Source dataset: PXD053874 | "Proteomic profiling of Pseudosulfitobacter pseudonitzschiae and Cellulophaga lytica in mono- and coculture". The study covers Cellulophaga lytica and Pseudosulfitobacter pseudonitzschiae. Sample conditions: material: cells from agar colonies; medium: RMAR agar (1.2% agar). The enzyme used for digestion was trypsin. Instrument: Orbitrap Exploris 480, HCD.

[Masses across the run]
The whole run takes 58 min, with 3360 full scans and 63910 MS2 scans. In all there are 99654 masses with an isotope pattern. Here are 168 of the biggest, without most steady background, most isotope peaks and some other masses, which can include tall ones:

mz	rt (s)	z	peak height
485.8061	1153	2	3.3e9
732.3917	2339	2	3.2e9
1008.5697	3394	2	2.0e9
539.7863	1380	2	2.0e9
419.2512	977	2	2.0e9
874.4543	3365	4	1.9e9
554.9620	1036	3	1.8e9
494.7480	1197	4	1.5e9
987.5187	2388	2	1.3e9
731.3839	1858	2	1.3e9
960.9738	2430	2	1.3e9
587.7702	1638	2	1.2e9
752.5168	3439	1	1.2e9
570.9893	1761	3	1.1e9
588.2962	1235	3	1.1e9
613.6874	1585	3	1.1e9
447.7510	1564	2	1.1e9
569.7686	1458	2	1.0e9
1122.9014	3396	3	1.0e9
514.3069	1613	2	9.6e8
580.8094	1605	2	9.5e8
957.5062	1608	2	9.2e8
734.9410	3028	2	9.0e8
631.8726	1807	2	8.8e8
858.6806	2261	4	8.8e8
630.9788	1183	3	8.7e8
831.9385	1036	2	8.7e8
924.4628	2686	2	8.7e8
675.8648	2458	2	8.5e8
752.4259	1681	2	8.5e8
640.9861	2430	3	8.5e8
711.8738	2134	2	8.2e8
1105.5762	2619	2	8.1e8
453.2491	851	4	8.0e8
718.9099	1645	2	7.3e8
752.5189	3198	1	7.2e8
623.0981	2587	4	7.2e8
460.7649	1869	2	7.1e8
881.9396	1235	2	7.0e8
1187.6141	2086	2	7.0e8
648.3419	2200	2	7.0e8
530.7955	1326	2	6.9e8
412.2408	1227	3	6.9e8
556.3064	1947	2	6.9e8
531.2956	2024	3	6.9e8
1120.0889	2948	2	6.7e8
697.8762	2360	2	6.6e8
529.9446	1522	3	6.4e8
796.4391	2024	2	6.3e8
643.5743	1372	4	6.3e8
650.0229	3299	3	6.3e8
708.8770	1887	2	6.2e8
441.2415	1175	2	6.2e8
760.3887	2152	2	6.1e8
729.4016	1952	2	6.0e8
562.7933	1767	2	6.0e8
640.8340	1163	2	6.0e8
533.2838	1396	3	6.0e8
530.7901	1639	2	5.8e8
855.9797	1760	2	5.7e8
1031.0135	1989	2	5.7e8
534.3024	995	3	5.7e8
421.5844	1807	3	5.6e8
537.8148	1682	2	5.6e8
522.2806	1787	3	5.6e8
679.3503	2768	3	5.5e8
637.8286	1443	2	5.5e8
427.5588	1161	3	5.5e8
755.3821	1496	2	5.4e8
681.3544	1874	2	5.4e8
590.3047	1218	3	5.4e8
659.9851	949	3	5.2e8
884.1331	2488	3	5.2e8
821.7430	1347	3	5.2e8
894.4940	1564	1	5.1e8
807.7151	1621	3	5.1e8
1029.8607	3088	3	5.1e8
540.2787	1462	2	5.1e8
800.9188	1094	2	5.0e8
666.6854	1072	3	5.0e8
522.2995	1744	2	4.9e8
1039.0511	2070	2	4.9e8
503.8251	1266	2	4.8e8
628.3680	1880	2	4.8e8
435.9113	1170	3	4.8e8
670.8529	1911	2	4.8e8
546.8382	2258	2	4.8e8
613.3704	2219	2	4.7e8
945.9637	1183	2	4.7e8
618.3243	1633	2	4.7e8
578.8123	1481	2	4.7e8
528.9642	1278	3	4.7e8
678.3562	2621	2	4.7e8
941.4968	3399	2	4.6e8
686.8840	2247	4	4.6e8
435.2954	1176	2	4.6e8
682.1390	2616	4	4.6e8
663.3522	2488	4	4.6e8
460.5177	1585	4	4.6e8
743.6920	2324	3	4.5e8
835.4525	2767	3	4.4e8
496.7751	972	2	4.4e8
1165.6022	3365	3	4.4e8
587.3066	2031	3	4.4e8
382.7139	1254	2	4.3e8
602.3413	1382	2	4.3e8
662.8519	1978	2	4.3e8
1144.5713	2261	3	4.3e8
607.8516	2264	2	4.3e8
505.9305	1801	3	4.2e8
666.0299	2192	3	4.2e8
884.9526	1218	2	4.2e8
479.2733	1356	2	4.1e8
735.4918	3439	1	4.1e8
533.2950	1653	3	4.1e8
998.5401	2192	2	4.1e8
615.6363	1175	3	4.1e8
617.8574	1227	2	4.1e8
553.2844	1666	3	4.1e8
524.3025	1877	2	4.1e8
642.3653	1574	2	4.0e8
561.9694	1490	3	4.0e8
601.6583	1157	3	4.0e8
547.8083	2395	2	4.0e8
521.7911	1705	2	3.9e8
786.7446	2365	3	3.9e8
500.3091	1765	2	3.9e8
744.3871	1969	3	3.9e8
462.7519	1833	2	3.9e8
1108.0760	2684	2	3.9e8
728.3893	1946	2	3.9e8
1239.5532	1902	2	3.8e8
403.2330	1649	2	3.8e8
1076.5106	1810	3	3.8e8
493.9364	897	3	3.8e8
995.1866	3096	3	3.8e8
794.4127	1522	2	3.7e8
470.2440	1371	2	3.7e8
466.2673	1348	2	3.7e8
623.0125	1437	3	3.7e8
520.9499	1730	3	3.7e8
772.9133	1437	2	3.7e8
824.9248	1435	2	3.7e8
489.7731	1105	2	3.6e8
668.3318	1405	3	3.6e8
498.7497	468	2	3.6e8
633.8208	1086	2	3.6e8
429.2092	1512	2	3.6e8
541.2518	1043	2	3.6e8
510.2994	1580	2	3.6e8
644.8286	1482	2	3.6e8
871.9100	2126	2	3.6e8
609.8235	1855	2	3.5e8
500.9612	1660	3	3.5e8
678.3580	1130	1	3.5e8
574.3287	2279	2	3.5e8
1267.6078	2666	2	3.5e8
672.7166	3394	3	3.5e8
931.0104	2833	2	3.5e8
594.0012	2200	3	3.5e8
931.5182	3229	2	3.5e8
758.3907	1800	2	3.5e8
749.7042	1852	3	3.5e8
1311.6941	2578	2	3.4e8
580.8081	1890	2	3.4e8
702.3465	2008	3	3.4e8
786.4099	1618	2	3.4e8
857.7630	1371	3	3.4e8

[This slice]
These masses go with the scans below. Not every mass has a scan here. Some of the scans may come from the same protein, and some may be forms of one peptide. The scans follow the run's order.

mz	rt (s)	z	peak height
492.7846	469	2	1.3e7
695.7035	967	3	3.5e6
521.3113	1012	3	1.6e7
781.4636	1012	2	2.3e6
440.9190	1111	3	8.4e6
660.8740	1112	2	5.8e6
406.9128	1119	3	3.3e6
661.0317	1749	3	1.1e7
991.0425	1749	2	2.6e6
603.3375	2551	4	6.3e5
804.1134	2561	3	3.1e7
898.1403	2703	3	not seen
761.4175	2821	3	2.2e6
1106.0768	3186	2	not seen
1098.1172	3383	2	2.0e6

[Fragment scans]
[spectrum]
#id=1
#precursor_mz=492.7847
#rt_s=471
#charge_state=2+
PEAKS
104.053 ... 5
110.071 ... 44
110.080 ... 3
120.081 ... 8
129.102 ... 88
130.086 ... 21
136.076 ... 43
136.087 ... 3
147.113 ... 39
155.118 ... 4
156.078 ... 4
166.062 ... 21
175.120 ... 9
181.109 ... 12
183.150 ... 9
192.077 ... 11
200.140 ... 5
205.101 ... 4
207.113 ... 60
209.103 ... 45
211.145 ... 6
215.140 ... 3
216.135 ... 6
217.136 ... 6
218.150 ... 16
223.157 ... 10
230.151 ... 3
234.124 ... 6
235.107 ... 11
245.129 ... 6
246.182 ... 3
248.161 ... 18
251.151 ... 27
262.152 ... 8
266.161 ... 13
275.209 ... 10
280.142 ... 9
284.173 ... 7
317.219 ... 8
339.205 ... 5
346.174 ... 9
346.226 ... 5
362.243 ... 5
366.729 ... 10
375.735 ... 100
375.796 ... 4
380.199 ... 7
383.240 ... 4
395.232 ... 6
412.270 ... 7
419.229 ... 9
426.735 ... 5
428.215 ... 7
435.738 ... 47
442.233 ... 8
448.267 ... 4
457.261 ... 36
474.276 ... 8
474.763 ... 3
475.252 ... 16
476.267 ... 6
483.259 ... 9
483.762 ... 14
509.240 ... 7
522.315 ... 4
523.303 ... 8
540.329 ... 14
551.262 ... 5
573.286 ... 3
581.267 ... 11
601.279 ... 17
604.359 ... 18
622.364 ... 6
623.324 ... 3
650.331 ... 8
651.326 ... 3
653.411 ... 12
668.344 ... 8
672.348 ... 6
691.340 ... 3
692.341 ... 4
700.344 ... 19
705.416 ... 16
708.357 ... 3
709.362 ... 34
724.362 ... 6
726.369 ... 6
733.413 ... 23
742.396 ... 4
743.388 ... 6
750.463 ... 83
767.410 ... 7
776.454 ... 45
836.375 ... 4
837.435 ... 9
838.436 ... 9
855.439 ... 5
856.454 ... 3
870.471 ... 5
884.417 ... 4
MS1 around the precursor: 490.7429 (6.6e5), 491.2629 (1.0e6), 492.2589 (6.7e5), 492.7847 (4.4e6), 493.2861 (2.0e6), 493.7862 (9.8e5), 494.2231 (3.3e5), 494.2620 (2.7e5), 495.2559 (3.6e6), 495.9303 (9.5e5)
Candidate peptides: unassigned
Seems to contain ions of: AHASTTVVAK, charge 2, m/z 492.78; its peaks: y1 147.113, b2 209.103, y2 218.150, b3 280.142, y3 317.219, y7 705.416, b8 767.410, y8 776.454, b9 838.436

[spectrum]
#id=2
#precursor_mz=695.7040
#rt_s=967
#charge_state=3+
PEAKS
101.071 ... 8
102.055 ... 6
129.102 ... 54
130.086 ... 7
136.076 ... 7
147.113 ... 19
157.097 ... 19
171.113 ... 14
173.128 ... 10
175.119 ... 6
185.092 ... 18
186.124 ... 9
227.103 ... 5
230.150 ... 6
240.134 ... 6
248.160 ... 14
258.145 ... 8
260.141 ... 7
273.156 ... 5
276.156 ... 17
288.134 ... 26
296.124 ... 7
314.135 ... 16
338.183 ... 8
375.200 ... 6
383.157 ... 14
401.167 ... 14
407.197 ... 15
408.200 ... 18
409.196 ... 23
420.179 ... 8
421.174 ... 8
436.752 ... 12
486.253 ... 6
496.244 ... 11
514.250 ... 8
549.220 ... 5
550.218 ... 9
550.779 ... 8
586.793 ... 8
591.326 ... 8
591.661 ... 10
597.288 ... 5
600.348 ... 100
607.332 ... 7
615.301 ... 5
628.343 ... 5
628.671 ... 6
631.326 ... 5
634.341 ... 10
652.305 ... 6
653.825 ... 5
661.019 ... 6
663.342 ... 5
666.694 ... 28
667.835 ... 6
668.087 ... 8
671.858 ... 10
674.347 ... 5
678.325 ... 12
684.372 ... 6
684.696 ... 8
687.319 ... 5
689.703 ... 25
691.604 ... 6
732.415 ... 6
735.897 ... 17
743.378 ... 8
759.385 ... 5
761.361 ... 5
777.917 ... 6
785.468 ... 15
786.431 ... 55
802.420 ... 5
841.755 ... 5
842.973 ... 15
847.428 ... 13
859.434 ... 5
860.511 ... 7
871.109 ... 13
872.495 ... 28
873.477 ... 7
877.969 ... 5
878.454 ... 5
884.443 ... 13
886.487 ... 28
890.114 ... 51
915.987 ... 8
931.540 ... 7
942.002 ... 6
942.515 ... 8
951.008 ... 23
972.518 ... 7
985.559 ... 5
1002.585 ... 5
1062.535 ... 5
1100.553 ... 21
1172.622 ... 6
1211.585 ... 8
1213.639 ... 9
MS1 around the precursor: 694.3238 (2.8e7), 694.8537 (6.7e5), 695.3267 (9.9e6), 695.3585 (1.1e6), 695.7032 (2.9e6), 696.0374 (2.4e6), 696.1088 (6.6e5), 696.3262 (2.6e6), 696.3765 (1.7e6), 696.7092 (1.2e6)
Candidate peptides:
1) SPESITKENGGLSGKPLTNR | 99%
From: Dihydroorotate dehydrogenase (quinone) (pyrD, F0RFZ9)
What each peak is:
y5 600.348
y15^2 786.431
y19^3 666.694
y8 872.495
y17^2 886.487
precursor-H2O^3 689.703
y18^2 951.008
a2 157.097
b2 185.092
y14^2 735.897
b3 314.135
y7 785.468
y16^2 842.973
b4 401.167
int GL 171.113
b4-H2O 383.157
y8^2 436.752
b5-H2O 496.244
y13^2 671.858
y17^3 iso1 591.661
y18^3 634.341
int GK 186.124
int KE 258.145
b15^2 743.378
b5 514.250
y17^3 591.326
y12^2 607.332
b3-H2O 296.124
y1 175.119
int KE-H2O 240.134
y15-NH3^2 777.917
immonium E 102.055
y18-H2O^2 942.002
int TK 230.150
a5 486.253
b6 615.301
int PE 227.103
b6-H2O 597.288
y17-NH3^2 877.969
int SGK 273.156
y13-NH3^2 663.342

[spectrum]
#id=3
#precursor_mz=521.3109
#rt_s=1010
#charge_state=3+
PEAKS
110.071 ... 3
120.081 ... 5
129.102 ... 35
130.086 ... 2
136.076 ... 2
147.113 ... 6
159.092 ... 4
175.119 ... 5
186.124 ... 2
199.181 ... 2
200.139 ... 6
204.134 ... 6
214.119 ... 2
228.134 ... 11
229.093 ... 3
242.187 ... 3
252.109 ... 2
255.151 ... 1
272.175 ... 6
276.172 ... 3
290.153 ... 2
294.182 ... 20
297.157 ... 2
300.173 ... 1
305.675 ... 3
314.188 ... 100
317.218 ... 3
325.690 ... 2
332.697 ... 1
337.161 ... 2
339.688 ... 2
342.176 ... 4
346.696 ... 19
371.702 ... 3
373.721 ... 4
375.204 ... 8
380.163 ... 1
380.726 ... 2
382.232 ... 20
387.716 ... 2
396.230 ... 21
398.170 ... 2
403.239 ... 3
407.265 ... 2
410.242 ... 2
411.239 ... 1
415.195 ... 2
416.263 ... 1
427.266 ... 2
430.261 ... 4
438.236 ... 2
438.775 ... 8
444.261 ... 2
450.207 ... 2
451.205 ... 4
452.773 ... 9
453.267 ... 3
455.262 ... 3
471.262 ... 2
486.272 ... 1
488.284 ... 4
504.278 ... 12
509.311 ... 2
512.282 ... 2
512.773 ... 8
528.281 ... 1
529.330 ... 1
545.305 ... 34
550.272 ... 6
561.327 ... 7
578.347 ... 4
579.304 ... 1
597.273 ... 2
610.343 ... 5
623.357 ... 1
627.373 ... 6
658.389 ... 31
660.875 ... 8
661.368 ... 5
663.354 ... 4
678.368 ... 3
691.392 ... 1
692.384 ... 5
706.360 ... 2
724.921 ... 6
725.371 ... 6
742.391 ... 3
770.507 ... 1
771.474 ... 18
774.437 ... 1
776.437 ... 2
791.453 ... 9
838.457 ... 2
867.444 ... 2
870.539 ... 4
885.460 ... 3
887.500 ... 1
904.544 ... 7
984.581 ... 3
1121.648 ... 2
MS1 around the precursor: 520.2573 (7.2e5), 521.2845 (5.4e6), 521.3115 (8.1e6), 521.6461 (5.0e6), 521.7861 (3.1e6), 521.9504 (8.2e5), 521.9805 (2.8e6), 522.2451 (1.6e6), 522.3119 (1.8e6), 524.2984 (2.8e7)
Candidate peptides:
1) LKAQHNVLIGGNIGK | 99%
From: Dihydroorotate dehydrogenase (quinone) (pyrD, F0RFZ9)
What each peak is:
y1-H2O 129.102
y6 545.305
y7 658.389
b7^2 396.230
b6^2 346.696
y8 771.474
int IGG 228.134
b8^2 452.773
b7 791.453
y13^2 660.875
y11^2 561.327
b8 904.544
y2 204.134
y1 147.113
y14^2 724.921
b6 692.384
int IGGN 342.176
b5 578.347
y5 488.284
int AQHN 451.205
y9 870.539
immonium H 110.071
b2 242.187
int GGN 229.093
y10 984.581
y3 317.218
y2-H2O 186.124
b7-NH3^2 387.716
y9-NH3^2 427.266
b8-NH3^2 444.261
int AQH 337.161
b9^2 509.311
y1-NH3 130.086
y11 1121.648
y6-NH3 528.281
b12^2 623.357

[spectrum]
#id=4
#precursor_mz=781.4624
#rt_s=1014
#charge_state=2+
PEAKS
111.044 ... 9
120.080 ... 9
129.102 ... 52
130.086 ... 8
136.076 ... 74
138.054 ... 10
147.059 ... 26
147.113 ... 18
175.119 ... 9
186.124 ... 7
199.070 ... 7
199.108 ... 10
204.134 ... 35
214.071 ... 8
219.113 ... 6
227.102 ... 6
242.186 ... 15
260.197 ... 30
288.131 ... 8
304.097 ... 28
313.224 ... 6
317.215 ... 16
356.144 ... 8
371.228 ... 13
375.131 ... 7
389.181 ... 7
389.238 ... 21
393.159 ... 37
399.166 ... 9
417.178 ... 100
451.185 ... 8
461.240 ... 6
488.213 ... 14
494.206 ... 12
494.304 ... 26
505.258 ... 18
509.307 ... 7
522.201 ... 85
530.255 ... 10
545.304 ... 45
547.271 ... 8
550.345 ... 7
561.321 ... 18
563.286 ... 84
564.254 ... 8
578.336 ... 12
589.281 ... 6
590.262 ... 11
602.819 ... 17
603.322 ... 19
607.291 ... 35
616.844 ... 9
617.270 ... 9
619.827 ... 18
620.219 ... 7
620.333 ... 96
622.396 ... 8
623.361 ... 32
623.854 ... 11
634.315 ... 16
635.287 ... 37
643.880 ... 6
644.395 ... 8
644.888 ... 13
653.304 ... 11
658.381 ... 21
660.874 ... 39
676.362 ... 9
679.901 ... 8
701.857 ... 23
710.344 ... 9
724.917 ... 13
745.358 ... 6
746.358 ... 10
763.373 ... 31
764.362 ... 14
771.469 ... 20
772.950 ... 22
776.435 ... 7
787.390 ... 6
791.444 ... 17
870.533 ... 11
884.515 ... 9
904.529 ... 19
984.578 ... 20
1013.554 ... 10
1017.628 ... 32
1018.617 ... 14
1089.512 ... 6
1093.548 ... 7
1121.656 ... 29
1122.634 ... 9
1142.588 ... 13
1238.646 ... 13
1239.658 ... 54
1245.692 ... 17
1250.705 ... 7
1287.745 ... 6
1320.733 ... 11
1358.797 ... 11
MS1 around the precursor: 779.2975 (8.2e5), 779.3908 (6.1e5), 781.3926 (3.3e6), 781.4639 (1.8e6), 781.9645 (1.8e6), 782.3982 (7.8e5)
The same neutral mass as scan 3, in a different charge state and at about the same time. Recurring here: scan 3's y7, y8, y9, y10, y11, y11^2, y13^2 and y14^2.
Candidate peptides:
1) LKAQHNVLIGGNIGK | 99%
From: Dihydroorotate dehydrogenase (quinone) (pyrD, F0RFZ9)
What each peak is:
y1-H2O 129.102
y6 545.304
y13^2 660.874
y2 204.134
b12^2 623.361
b9 1017.628
y11 1121.656
precursor-NH3^2 772.950
y7 658.381
y10 984.578
y8 771.469
b8 904.529
y1 147.113
y11^2 561.321
b7 791.444
b12 1245.692
y3 317.215
b2 242.186
y14^2 724.917
b5 578.336
y9 870.533
y13 1320.733
b13 1358.797
y12-NH3^2 616.844
b13^2 679.901
y1-NH3 130.086
a5 550.345
b9^2 509.307
y2-H2O 186.124
b3 313.224

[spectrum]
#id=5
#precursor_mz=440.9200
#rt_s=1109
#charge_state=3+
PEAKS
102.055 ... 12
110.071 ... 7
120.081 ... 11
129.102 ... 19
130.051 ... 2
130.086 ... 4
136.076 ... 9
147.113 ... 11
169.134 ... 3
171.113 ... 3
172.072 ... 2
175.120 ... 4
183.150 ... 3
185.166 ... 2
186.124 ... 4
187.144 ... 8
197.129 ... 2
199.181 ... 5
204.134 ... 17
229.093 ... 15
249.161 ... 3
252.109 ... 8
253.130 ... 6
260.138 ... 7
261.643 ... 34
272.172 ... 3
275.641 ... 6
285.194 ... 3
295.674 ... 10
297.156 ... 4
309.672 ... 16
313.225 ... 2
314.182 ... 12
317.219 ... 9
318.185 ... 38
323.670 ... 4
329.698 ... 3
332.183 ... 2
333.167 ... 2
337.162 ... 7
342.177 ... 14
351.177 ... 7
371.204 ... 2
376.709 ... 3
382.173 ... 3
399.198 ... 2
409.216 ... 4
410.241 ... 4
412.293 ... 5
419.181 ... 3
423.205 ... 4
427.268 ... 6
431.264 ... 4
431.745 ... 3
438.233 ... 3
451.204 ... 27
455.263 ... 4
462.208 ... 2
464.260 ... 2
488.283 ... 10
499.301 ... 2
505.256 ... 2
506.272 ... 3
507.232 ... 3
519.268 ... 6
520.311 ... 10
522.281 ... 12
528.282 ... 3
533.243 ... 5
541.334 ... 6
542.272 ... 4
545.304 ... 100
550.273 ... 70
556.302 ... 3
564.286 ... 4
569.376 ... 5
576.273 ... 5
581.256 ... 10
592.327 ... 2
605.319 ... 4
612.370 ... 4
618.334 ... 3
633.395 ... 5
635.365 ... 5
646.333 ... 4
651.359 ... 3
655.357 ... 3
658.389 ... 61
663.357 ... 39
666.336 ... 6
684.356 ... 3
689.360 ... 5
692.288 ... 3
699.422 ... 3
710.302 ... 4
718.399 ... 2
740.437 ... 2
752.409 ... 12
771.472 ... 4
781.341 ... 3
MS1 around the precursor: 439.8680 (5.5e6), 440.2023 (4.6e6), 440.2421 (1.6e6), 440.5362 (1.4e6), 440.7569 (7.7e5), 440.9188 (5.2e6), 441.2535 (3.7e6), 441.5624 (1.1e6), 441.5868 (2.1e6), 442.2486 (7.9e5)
Against scan 4, this peptide measures about 241.17 Da lighter. The peaks in common include scan 4's y1, y2, y3, y6, y7 and y8. Shifted by that mass: scan 4's b5 to 337.162 (b3 here), b7 to 550.273 (b5 here), b8 to 663.357 (b6 here).
Candidate peptides:
1) AQHNVLIGGNIGK | 99%
From: Dihydroorotate dehydrogenase (quinone) (pyrD, F0RFZ9)
What each peak is:
y6 545.304
b5 550.273
y7 658.389
b6 663.357
b4 451.204
y1-H2O 129.102
y2 204.134
int GGN 229.093
int IGGN 342.177
a5 522.281
y1 147.113
y5 488.283
y3 317.219
int HN 252.109
int HNV 351.177
immonium H 110.071
b3 337.162
b5^2 275.641
a6 635.365
b5-NH3 533.243
b6-NH3 646.333
y8 771.472
y2-H2O 186.124
y1-NH3 130.086
y4 431.264
b6-NH3^2 323.670
y7^2 329.698
y6-NH3 528.282
int IG 171.113
int GN 172.072
int HNVL 464.260
b6^2 332.183

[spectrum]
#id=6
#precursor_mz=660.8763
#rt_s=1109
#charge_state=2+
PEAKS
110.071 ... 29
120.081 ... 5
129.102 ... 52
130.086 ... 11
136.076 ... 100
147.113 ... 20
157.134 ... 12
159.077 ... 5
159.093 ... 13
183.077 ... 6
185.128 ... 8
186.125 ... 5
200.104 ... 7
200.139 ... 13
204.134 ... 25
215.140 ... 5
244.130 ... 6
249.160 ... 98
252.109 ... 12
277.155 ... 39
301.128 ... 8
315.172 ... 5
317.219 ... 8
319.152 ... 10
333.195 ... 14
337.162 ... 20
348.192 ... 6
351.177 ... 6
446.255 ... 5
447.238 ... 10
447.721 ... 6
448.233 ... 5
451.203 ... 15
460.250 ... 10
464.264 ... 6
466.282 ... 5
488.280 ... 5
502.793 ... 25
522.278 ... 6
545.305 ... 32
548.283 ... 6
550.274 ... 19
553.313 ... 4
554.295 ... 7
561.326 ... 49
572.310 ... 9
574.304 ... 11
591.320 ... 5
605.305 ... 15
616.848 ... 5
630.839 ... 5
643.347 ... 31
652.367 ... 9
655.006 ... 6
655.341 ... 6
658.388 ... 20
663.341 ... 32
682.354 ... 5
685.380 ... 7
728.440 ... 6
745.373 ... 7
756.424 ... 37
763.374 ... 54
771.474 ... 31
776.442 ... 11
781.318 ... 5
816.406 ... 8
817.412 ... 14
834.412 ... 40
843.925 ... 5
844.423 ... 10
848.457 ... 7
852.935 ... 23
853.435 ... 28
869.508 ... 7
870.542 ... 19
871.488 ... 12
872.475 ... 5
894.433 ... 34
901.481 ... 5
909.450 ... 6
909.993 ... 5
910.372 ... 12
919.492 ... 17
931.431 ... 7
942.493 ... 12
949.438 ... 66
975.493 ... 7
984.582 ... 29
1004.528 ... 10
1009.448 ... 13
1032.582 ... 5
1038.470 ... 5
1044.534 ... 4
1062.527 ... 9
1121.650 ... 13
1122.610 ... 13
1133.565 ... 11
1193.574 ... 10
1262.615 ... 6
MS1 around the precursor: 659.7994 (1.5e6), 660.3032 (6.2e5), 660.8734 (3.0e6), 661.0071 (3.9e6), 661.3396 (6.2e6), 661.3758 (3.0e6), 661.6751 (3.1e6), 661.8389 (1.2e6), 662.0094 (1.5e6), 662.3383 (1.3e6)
Same neutral mass as scan 5, at another charge and at about the same time. Recurring here: that scan's b5, y1, y2, y3, y5, y6, y7 and y8.
Candidate peptides:
1) AQHNVLIGGNIGK | 99%
From: Dihydroorotate dehydrogenase (quinone) (pyrD, F0RFZ9)
What each peak is:
y1-H2O 129.102
y11^2 561.326
y6 545.305
y8 771.474
y10 984.582
immonium H 110.071
y2 204.134
b3 337.162
y1 147.113
y7 658.388
y9 870.542
b5 550.274
b4 451.203
y11 1121.650
y1-NH3 130.086
b7 776.442
b3-H2O 319.152
b10 1004.528
y3 317.219
b2 200.104
b2-NH3 183.077
int HNV 351.177
a5 522.278
int HNVL 464.264
y12-NH3^2 616.848
b9-H2O 872.475
y2-H2O 186.125
y5 488.280
Likely co-fragmented peptide: YLAKDKEAIDATGGTNWK, charge 3, m/z 661.01; its peaks: b2 277.155, y2 333.195, b3 348.192, y3 447.238, y4 548.283, y5 605.305, y7 763.374, y8 834.412, b7 848.457, b8 919.492, y9 949.438, y10 1062.527, y11 1133.565

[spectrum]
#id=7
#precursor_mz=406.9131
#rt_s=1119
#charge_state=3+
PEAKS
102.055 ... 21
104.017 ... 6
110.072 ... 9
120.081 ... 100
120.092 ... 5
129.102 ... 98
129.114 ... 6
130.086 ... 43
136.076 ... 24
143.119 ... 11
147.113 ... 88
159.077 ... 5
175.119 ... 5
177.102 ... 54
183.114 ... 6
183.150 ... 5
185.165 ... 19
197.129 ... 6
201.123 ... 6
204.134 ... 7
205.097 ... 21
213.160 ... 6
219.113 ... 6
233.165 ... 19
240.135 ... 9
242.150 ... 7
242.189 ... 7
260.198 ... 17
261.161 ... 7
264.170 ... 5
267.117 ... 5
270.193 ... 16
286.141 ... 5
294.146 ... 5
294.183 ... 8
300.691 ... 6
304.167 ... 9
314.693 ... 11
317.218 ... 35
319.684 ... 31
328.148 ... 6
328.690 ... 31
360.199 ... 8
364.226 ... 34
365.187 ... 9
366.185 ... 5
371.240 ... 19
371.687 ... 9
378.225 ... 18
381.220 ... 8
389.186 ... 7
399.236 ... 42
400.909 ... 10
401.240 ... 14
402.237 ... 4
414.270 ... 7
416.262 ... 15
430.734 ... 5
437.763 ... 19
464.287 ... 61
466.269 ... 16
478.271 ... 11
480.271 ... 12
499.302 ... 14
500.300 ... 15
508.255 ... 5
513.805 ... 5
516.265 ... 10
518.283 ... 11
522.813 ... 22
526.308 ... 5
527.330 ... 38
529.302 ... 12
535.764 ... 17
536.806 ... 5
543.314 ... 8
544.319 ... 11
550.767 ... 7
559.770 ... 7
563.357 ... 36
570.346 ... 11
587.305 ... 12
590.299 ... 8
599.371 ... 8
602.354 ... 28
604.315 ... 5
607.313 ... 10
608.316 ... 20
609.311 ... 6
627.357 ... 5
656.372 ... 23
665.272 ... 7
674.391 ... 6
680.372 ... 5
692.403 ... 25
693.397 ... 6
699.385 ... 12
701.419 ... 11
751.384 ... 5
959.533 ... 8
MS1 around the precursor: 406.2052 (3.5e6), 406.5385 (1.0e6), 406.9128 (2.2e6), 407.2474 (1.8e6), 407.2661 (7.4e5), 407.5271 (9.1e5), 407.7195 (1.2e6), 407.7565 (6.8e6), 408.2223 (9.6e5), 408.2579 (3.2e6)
Candidate peptides:
1) RLEKEVFGIK | 99%
From: Dihydroorotate dehydrogenase (quinone) (pyrD, F0RFZ9)
What each peak is:
immonium F 120.081
y1-H2O 129.102
y1 147.113
y4 464.287
int FG-CO 177.102
y1-NH3 130.086
b3 399.236
b4 527.330
y5 563.357
y3 317.218
b5^2 328.690
b5-H2O^2 319.684
y6 692.403
b5 656.372
y9-H2O^2 522.813
int FG 205.097
immonium E 102.055
a3 371.240
b6^2 378.225
y2 260.198
y8-H2O^2 466.269
b2 270.193
precursor-NH3^3 401.240
b8^2 480.271
precursor-H2O^3 400.909
int VFG 304.167
b3-H2O 381.220
b8 959.533
y6-H2O 674.391
a1 129.114
b4^2 264.170
b9^2 536.806
y7-NH3^2 402.237

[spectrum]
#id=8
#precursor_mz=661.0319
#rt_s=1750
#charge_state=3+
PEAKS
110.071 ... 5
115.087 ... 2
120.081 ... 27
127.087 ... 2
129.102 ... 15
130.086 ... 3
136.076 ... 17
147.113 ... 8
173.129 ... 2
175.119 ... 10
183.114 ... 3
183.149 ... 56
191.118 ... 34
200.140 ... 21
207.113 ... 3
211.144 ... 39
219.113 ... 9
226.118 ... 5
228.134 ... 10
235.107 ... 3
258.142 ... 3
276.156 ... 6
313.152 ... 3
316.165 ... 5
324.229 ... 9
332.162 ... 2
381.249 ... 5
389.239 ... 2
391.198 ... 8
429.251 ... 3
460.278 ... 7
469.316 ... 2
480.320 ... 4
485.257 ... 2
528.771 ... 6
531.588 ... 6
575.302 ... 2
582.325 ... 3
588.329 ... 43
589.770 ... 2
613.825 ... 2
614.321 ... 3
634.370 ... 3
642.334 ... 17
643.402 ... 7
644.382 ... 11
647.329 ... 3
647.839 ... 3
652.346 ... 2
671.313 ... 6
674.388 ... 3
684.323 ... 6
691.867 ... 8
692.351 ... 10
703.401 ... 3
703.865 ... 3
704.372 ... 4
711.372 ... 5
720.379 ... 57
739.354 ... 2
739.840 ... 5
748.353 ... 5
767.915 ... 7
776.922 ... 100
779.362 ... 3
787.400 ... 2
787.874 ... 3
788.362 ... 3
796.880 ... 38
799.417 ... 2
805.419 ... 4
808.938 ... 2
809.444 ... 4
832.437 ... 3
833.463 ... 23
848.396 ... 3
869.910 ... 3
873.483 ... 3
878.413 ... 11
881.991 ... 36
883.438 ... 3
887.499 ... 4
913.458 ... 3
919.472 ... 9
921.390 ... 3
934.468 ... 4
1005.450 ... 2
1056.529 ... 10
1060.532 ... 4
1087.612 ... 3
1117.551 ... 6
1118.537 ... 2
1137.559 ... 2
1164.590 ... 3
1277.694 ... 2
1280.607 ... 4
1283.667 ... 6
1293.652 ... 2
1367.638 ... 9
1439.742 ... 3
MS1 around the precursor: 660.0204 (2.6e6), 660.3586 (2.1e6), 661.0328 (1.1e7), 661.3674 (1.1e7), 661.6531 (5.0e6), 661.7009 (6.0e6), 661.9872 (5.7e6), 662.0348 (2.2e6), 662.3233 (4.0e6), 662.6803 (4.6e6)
Candidate peptides:
1) AFPIIGVGGIHSEKDALEK | 99%
From: Dihydroorotate dehydrogenase (quinone) (pyrD, F0RFZ9)
What each peak is:
y15^2 776.922
y14^2 720.379
int PI-CO 183.149
y17^3 588.329
int PI 211.144
y17^2 881.991
a2 191.118
immonium F 120.081
y16^2 833.463
y12^2 642.334
y1-H2O 129.102
int GGI 228.134
y9 1056.529
b2 219.113
int PII 324.229
y8 919.472
y13^2 691.867
y1 147.113
y15-H2O^2 767.915
y4 460.278
y12 1283.667
y2 276.156
y9^2 528.771
b3 316.165
int PIIG 381.249
y14-H2O^2 711.372
immonium H 110.071
int PIIGV 480.320
y7 832.437
y2-H2O 258.142
y17-NH3^2 873.483
y14 1439.742
y1-NH3 130.086
y6 703.401
b4 429.251
y5 575.302
y11^2 613.825
y3 389.239

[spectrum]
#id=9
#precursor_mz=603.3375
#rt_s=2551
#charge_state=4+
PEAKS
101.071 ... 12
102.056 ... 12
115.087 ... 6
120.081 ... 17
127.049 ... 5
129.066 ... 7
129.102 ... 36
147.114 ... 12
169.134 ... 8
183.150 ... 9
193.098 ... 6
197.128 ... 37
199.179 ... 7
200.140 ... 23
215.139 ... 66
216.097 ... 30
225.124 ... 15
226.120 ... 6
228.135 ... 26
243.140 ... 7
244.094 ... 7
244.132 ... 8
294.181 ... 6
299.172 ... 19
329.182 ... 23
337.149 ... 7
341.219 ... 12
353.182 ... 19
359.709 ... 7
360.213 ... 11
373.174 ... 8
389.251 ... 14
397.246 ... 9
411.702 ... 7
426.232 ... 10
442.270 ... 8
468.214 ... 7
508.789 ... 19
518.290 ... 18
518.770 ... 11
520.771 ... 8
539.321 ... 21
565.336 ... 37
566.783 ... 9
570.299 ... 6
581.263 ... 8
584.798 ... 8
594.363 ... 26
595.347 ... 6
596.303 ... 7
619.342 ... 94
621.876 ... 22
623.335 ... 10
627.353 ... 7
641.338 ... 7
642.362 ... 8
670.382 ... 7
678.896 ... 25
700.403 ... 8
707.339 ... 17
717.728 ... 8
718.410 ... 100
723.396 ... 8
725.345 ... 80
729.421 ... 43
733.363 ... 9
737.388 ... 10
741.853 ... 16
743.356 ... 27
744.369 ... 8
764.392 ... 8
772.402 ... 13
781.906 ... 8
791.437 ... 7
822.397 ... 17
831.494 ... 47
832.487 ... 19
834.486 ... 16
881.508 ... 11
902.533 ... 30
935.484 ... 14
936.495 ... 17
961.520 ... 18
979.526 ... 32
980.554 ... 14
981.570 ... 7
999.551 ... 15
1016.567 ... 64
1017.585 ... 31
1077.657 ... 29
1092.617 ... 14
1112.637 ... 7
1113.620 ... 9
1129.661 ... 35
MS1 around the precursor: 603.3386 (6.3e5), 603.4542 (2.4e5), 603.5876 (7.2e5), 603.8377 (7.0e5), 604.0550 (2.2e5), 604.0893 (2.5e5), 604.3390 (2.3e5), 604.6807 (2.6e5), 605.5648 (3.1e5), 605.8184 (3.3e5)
Candidate peptides:
1) ELQDKEPLTNLLNALVTENKK | 99%
From: Dihydroorotate dehydrogenase (quinone) (pyrD, F0RFZ9)
What each peak is:
y6 718.410
y5 619.342
b6-H2O 725.345
a2 215.139
y9 1016.567
y7 831.494
y13^2 729.421
y10^2 565.336
y1-H2O 129.102
y10 1129.661
int TN 216.097
y8 902.533
b6 743.356
int NL 228.135
y12^2 678.896
int LTN 329.182
int NL-CO 200.140
y11^2 621.876
int PLTNL 539.321
y9^2 508.789
b3-H2O 353.182
int LNA 299.172
y4 518.290
b7-H2O 822.397
y15^2 834.486
b2-H2O 225.124
y9-NH3 999.551
y3 389.251
b8-H2O 935.484
immonium Q 101.071
y1 147.114
int NLL 341.219
a1 102.056
b9-H2O^2 518.770
int PLTN 426.232
int DK 244.132
y19^3 723.396
y6-H2O 700.403
int DKE 373.174
b10^2 584.798
b14-NH3^2 781.906
y10-NH3 1112.637
y12-NH3^2 670.382
b11^2 641.338
b4-H2O 468.214
int QD 244.094
b5-H2O 596.303
b7-H2O^2 411.702
y6^2 359.709

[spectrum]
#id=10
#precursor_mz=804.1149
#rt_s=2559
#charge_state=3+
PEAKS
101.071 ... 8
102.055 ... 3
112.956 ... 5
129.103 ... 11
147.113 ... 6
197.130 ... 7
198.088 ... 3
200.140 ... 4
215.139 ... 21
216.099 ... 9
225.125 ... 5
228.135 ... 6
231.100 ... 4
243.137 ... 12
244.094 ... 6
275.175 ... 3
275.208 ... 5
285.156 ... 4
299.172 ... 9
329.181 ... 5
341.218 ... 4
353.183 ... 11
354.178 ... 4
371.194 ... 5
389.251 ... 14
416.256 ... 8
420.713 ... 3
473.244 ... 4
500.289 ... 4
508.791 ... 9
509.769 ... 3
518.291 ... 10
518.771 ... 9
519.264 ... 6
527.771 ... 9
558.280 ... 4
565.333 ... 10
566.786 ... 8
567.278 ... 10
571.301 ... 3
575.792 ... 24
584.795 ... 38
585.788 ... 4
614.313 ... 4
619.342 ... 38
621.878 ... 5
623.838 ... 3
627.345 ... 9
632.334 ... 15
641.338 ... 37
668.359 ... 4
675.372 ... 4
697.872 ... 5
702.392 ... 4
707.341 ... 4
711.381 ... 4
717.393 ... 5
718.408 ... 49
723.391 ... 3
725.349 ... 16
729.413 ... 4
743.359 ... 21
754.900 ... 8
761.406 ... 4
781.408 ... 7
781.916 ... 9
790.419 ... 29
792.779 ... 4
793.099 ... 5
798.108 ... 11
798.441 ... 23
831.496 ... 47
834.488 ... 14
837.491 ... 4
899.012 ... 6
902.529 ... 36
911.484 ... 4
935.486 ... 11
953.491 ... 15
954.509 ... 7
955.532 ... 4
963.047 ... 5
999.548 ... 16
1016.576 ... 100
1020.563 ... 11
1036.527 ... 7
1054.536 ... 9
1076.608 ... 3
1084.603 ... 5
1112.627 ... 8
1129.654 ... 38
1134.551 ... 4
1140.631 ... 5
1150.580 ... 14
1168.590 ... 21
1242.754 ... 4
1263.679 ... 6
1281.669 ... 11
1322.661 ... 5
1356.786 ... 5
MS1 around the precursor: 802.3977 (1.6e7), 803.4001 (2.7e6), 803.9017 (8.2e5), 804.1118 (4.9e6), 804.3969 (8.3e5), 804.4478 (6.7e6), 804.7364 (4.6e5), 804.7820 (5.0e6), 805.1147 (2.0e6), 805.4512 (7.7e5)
The same neutral mass as scan 9, at another charge and at about the same time. Recurring here: scan 9's y8, y9, y9^2, y10, y10^2, y11^2, y13^2 and y15^2.
Candidate peptides:
1) ELQDKEPLTNLLNALVTENKK | 99%
From: Dihydroorotate dehydrogenase (quinone) (pyrD, F0RFZ9)
What each peak is:
y9 1016.576
y6 718.408
y7 831.496
y10 1129.654
b10^2 584.795
y5 619.342
b11^2 641.338
y8 902.529
b14^2 790.419
b10-H2O^2 575.792
precursor-NH3^3 798.441
b10 1168.590
b6 743.359
a2 215.139
b6-H2O 725.349
y9-NH3 999.548
b11-H2O^2 632.334
b8 953.491
y15^2 834.488
y3 389.251
b10-H2O 1150.580
b2 243.137
y18^2 1020.563
precursor-H2O^3 798.108
b3-H2O 353.183
y1-H2O 129.103
b11 1281.669
b8-H2O 935.486
y10^2 565.333
y4 518.291
b14-NH3^2 781.916
b9 1054.536
int TN 216.099
y9^2 508.791
b9^2 527.771
b9-H2O^2 518.771
int LNA 299.172
y7^2 416.256
y10-NH3 1112.627
immonium Q 101.071
b13^2 754.900
b9-H2O 1036.527
b14-H2O^2 781.408
y1 147.113
b11-H2O 1263.679
b9-NH3^2 519.264
int NL 228.135
y16^2 899.012
int QD 244.094
int LTN 329.181
b12^2 697.872
y12 1356.786
b3 371.194
b2-H2O 225.125
y19^2 1084.603
y11^2 621.878
y17^2 963.047
y2 275.208
int TE 231.100
y13^2 729.413
int NL-CO 200.140
b5 614.313
int NLL 341.218
y4-H2O 500.289
y11 1242.754
int TN-H2O 198.088
b7^2 420.713
a1 102.055

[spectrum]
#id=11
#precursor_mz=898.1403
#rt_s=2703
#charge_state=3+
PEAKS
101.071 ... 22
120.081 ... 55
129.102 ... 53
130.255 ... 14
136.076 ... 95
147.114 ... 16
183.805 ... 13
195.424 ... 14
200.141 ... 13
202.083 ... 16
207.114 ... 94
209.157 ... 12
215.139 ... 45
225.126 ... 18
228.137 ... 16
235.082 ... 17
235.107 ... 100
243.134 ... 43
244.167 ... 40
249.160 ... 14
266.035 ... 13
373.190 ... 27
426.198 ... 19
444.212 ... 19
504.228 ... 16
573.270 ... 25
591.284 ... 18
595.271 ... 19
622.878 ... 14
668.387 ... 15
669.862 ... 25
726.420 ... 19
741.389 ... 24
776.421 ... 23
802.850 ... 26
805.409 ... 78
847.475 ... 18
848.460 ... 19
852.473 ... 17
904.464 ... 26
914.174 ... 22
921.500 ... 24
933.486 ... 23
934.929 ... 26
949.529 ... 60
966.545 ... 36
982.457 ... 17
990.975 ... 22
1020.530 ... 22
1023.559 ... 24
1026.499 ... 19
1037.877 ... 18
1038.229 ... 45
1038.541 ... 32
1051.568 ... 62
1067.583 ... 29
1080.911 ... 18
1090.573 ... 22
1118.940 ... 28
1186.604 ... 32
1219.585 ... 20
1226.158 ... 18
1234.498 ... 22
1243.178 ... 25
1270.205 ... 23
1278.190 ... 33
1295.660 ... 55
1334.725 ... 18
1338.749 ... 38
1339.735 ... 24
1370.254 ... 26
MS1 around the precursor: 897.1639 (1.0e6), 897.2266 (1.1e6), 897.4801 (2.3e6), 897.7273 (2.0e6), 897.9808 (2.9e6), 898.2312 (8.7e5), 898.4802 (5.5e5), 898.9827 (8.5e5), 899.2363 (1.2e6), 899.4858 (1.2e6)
Candidate peptides:
1) ELSNFGFGFIEIGTLTPKPQTGNPK | 99%
From: Dihydroorotate dehydrogenase (quinone) (pyrD, F0RFZ9)
What each peak is:
y20^2 1051.568
y18^2 949.529
immonium F 120.081
y1-H2O 129.102
a2 215.139
b2 243.134
y2 244.167
y13 1338.749
y9 966.545
y10 1067.583
y13^2 669.862
b5-H2O 573.270
y7 741.389
immonium Q 101.071
y14^2 726.420
b4 444.212
b4-H2O 426.198
b2-H2O 225.126
b5 591.284
y16^2 847.475
y8-NH3 852.473
y1 147.114

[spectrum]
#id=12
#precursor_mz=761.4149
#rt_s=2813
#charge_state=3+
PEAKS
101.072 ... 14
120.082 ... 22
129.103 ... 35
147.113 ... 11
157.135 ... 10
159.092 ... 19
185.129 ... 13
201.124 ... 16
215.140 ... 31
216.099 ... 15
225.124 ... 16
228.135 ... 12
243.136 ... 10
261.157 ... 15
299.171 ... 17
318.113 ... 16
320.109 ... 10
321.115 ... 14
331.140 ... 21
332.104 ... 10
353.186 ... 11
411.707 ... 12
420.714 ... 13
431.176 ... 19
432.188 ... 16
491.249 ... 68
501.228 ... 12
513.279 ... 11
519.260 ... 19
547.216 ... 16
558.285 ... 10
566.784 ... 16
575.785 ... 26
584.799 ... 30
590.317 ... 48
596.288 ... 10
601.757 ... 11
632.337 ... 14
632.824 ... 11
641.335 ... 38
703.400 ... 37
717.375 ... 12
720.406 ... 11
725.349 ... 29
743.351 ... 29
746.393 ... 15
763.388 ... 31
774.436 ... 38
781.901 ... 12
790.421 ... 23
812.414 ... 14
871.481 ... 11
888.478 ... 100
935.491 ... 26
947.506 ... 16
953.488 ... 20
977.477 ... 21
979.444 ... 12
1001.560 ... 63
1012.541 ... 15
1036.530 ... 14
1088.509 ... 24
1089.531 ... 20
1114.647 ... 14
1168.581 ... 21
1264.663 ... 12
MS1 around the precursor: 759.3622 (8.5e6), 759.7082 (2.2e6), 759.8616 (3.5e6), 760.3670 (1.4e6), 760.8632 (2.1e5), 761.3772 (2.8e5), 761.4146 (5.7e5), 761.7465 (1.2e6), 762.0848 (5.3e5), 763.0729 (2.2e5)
Relative to scan 9, this peptide measures about 128.10 Da lighter. Recurring here: scan 9's b6, b10^2, b11^2 and y1. Moved by the same mass: that scan's y3 to 261.157 (y2 here), y5 to 491.249 (y4 here), y6 to 590.317 (y5 here), y7 to 703.400 (y6 here), y8 to 774.436 (y7 here).
Candidate peptides:
1) ELQDKEPLTNLLNALVTENK | 99%
From: Dihydroorotate dehydrogenase (quinone) (pyrD, F0RFZ9)
What each peak is:
y8 888.478
y4 491.249
y9 1001.560
y5 590.317
y7 774.436
b11^2 641.335
y6 703.400
y1-H2O 129.103
a2 215.140
b10^2 584.799
b6-H2O 725.349
b6 743.351
b10-H2O^2 575.785
b8-H2O 935.491
b14^2 790.421
b10 1168.581
b8 953.488
b9-NH3^2 519.260
int LNA 299.171
b2-H2O 225.124
int VT 201.124
y17-H2O^2 947.506
b13-NH3^2 746.393
y2 261.157
int TN 216.099
y10 1114.647
immonium Q 101.072
b9-H2O 1036.530
b11-H2O^2 632.337
b7^2 420.714
int AL 185.129
b7-H2O^2 411.707
int NL 228.135
int QDKE 501.228
b11-NH3 1264.663
b14-NH3^2 781.901
b3-H2O 353.186
y1 147.113
b11-NH3^2 632.824
int AL-CO 157.135
b2 243.136

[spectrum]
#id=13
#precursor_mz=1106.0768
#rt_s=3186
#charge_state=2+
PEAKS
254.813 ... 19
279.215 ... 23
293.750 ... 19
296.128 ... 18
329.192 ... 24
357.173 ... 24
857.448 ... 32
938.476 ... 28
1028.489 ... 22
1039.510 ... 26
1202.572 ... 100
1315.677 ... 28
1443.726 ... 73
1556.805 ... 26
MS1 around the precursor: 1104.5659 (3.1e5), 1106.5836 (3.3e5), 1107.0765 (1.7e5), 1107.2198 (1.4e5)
Candidate peptides:
1) INAGADLIQIYTGFIYEGPR | 90%
From: Dihydroorotate dehydrogenase (quinone) (pyrD, F0RFZ9)
What each peak is:
y10 1202.572
y12 1443.726
y11 1315.677
y8 938.476
y13 1556.805
y9 1039.510
int GADL 357.173
y3 329.192

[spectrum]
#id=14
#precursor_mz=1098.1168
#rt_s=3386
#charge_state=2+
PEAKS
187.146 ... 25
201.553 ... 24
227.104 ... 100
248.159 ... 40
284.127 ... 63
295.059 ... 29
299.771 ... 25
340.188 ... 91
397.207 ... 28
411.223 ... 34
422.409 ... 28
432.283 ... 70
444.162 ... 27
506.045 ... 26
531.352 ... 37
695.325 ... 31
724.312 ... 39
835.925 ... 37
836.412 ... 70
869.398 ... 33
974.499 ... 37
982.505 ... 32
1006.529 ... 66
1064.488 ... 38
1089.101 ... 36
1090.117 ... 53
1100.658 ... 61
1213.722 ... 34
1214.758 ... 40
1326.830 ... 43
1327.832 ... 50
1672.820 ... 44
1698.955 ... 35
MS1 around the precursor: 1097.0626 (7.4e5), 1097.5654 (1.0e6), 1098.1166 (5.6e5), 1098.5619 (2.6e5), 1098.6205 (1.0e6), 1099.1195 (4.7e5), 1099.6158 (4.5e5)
Candidate peptides:
1) APDLTNEQLLDIIDIVAITK | 90%
From: Dihydroorotate dehydrogenase (quinone) (pyrD, F0RFZ9)
What each peak is:
y4 432.283
b3 284.127
y10 1100.658
y12 iso1 1327.832
y12 1326.830
y2 248.159
b7-NH3 724.312
y5 531.352
precursor-H2O^2 1089.101
y11 1213.722
b8 869.398
b4 397.207

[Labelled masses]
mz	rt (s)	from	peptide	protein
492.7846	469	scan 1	unknown	-
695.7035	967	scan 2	SPESITKENGGLSGKPLTNR	pyrD
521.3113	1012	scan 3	LKAQHNVLIGGNIGK	pyrD
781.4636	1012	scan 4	LKAQHNVLIGGNIGK	pyrD
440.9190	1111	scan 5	AQHNVLIGGNIGK	pyrD
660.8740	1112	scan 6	AQHNVLIGGNIGK	pyrD
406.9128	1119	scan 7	RLEKEVFGIK	pyrD
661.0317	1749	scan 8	AFPIIGVGGIHSEKDALEK	pyrD
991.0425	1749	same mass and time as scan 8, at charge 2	AFPIIGVGGIHSEKDALEK	pyrD
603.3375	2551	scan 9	ELQDKEPLTNLLNALVTENKK	pyrD
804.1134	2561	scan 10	ELQDKEPLTNLLNALVTENKK	pyrD
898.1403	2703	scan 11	ELSNFGFGFIEIGTLTPKPQTGNPK	pyrD
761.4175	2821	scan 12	ELQDKEPLTNLLNALVTENK	pyrD
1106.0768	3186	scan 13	INAGADLIQIYTGFIYEGPR	pyrD
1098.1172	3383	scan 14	APDLTNEQLLDIIDIVAITK	pyrD

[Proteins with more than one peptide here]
- Scans 2, 3, 4, 5, 6, 7, 8, 9, 10, 11, 12, 13 and 14: 10 peptides of Dihydroorotate dehydrogenase (quinone) (pyrD, F0RFZ9). These scans cover residues 48-57, 77-101, 131-145, 186-206, 223-242, 260-279 and 294-332 of its 345 residues.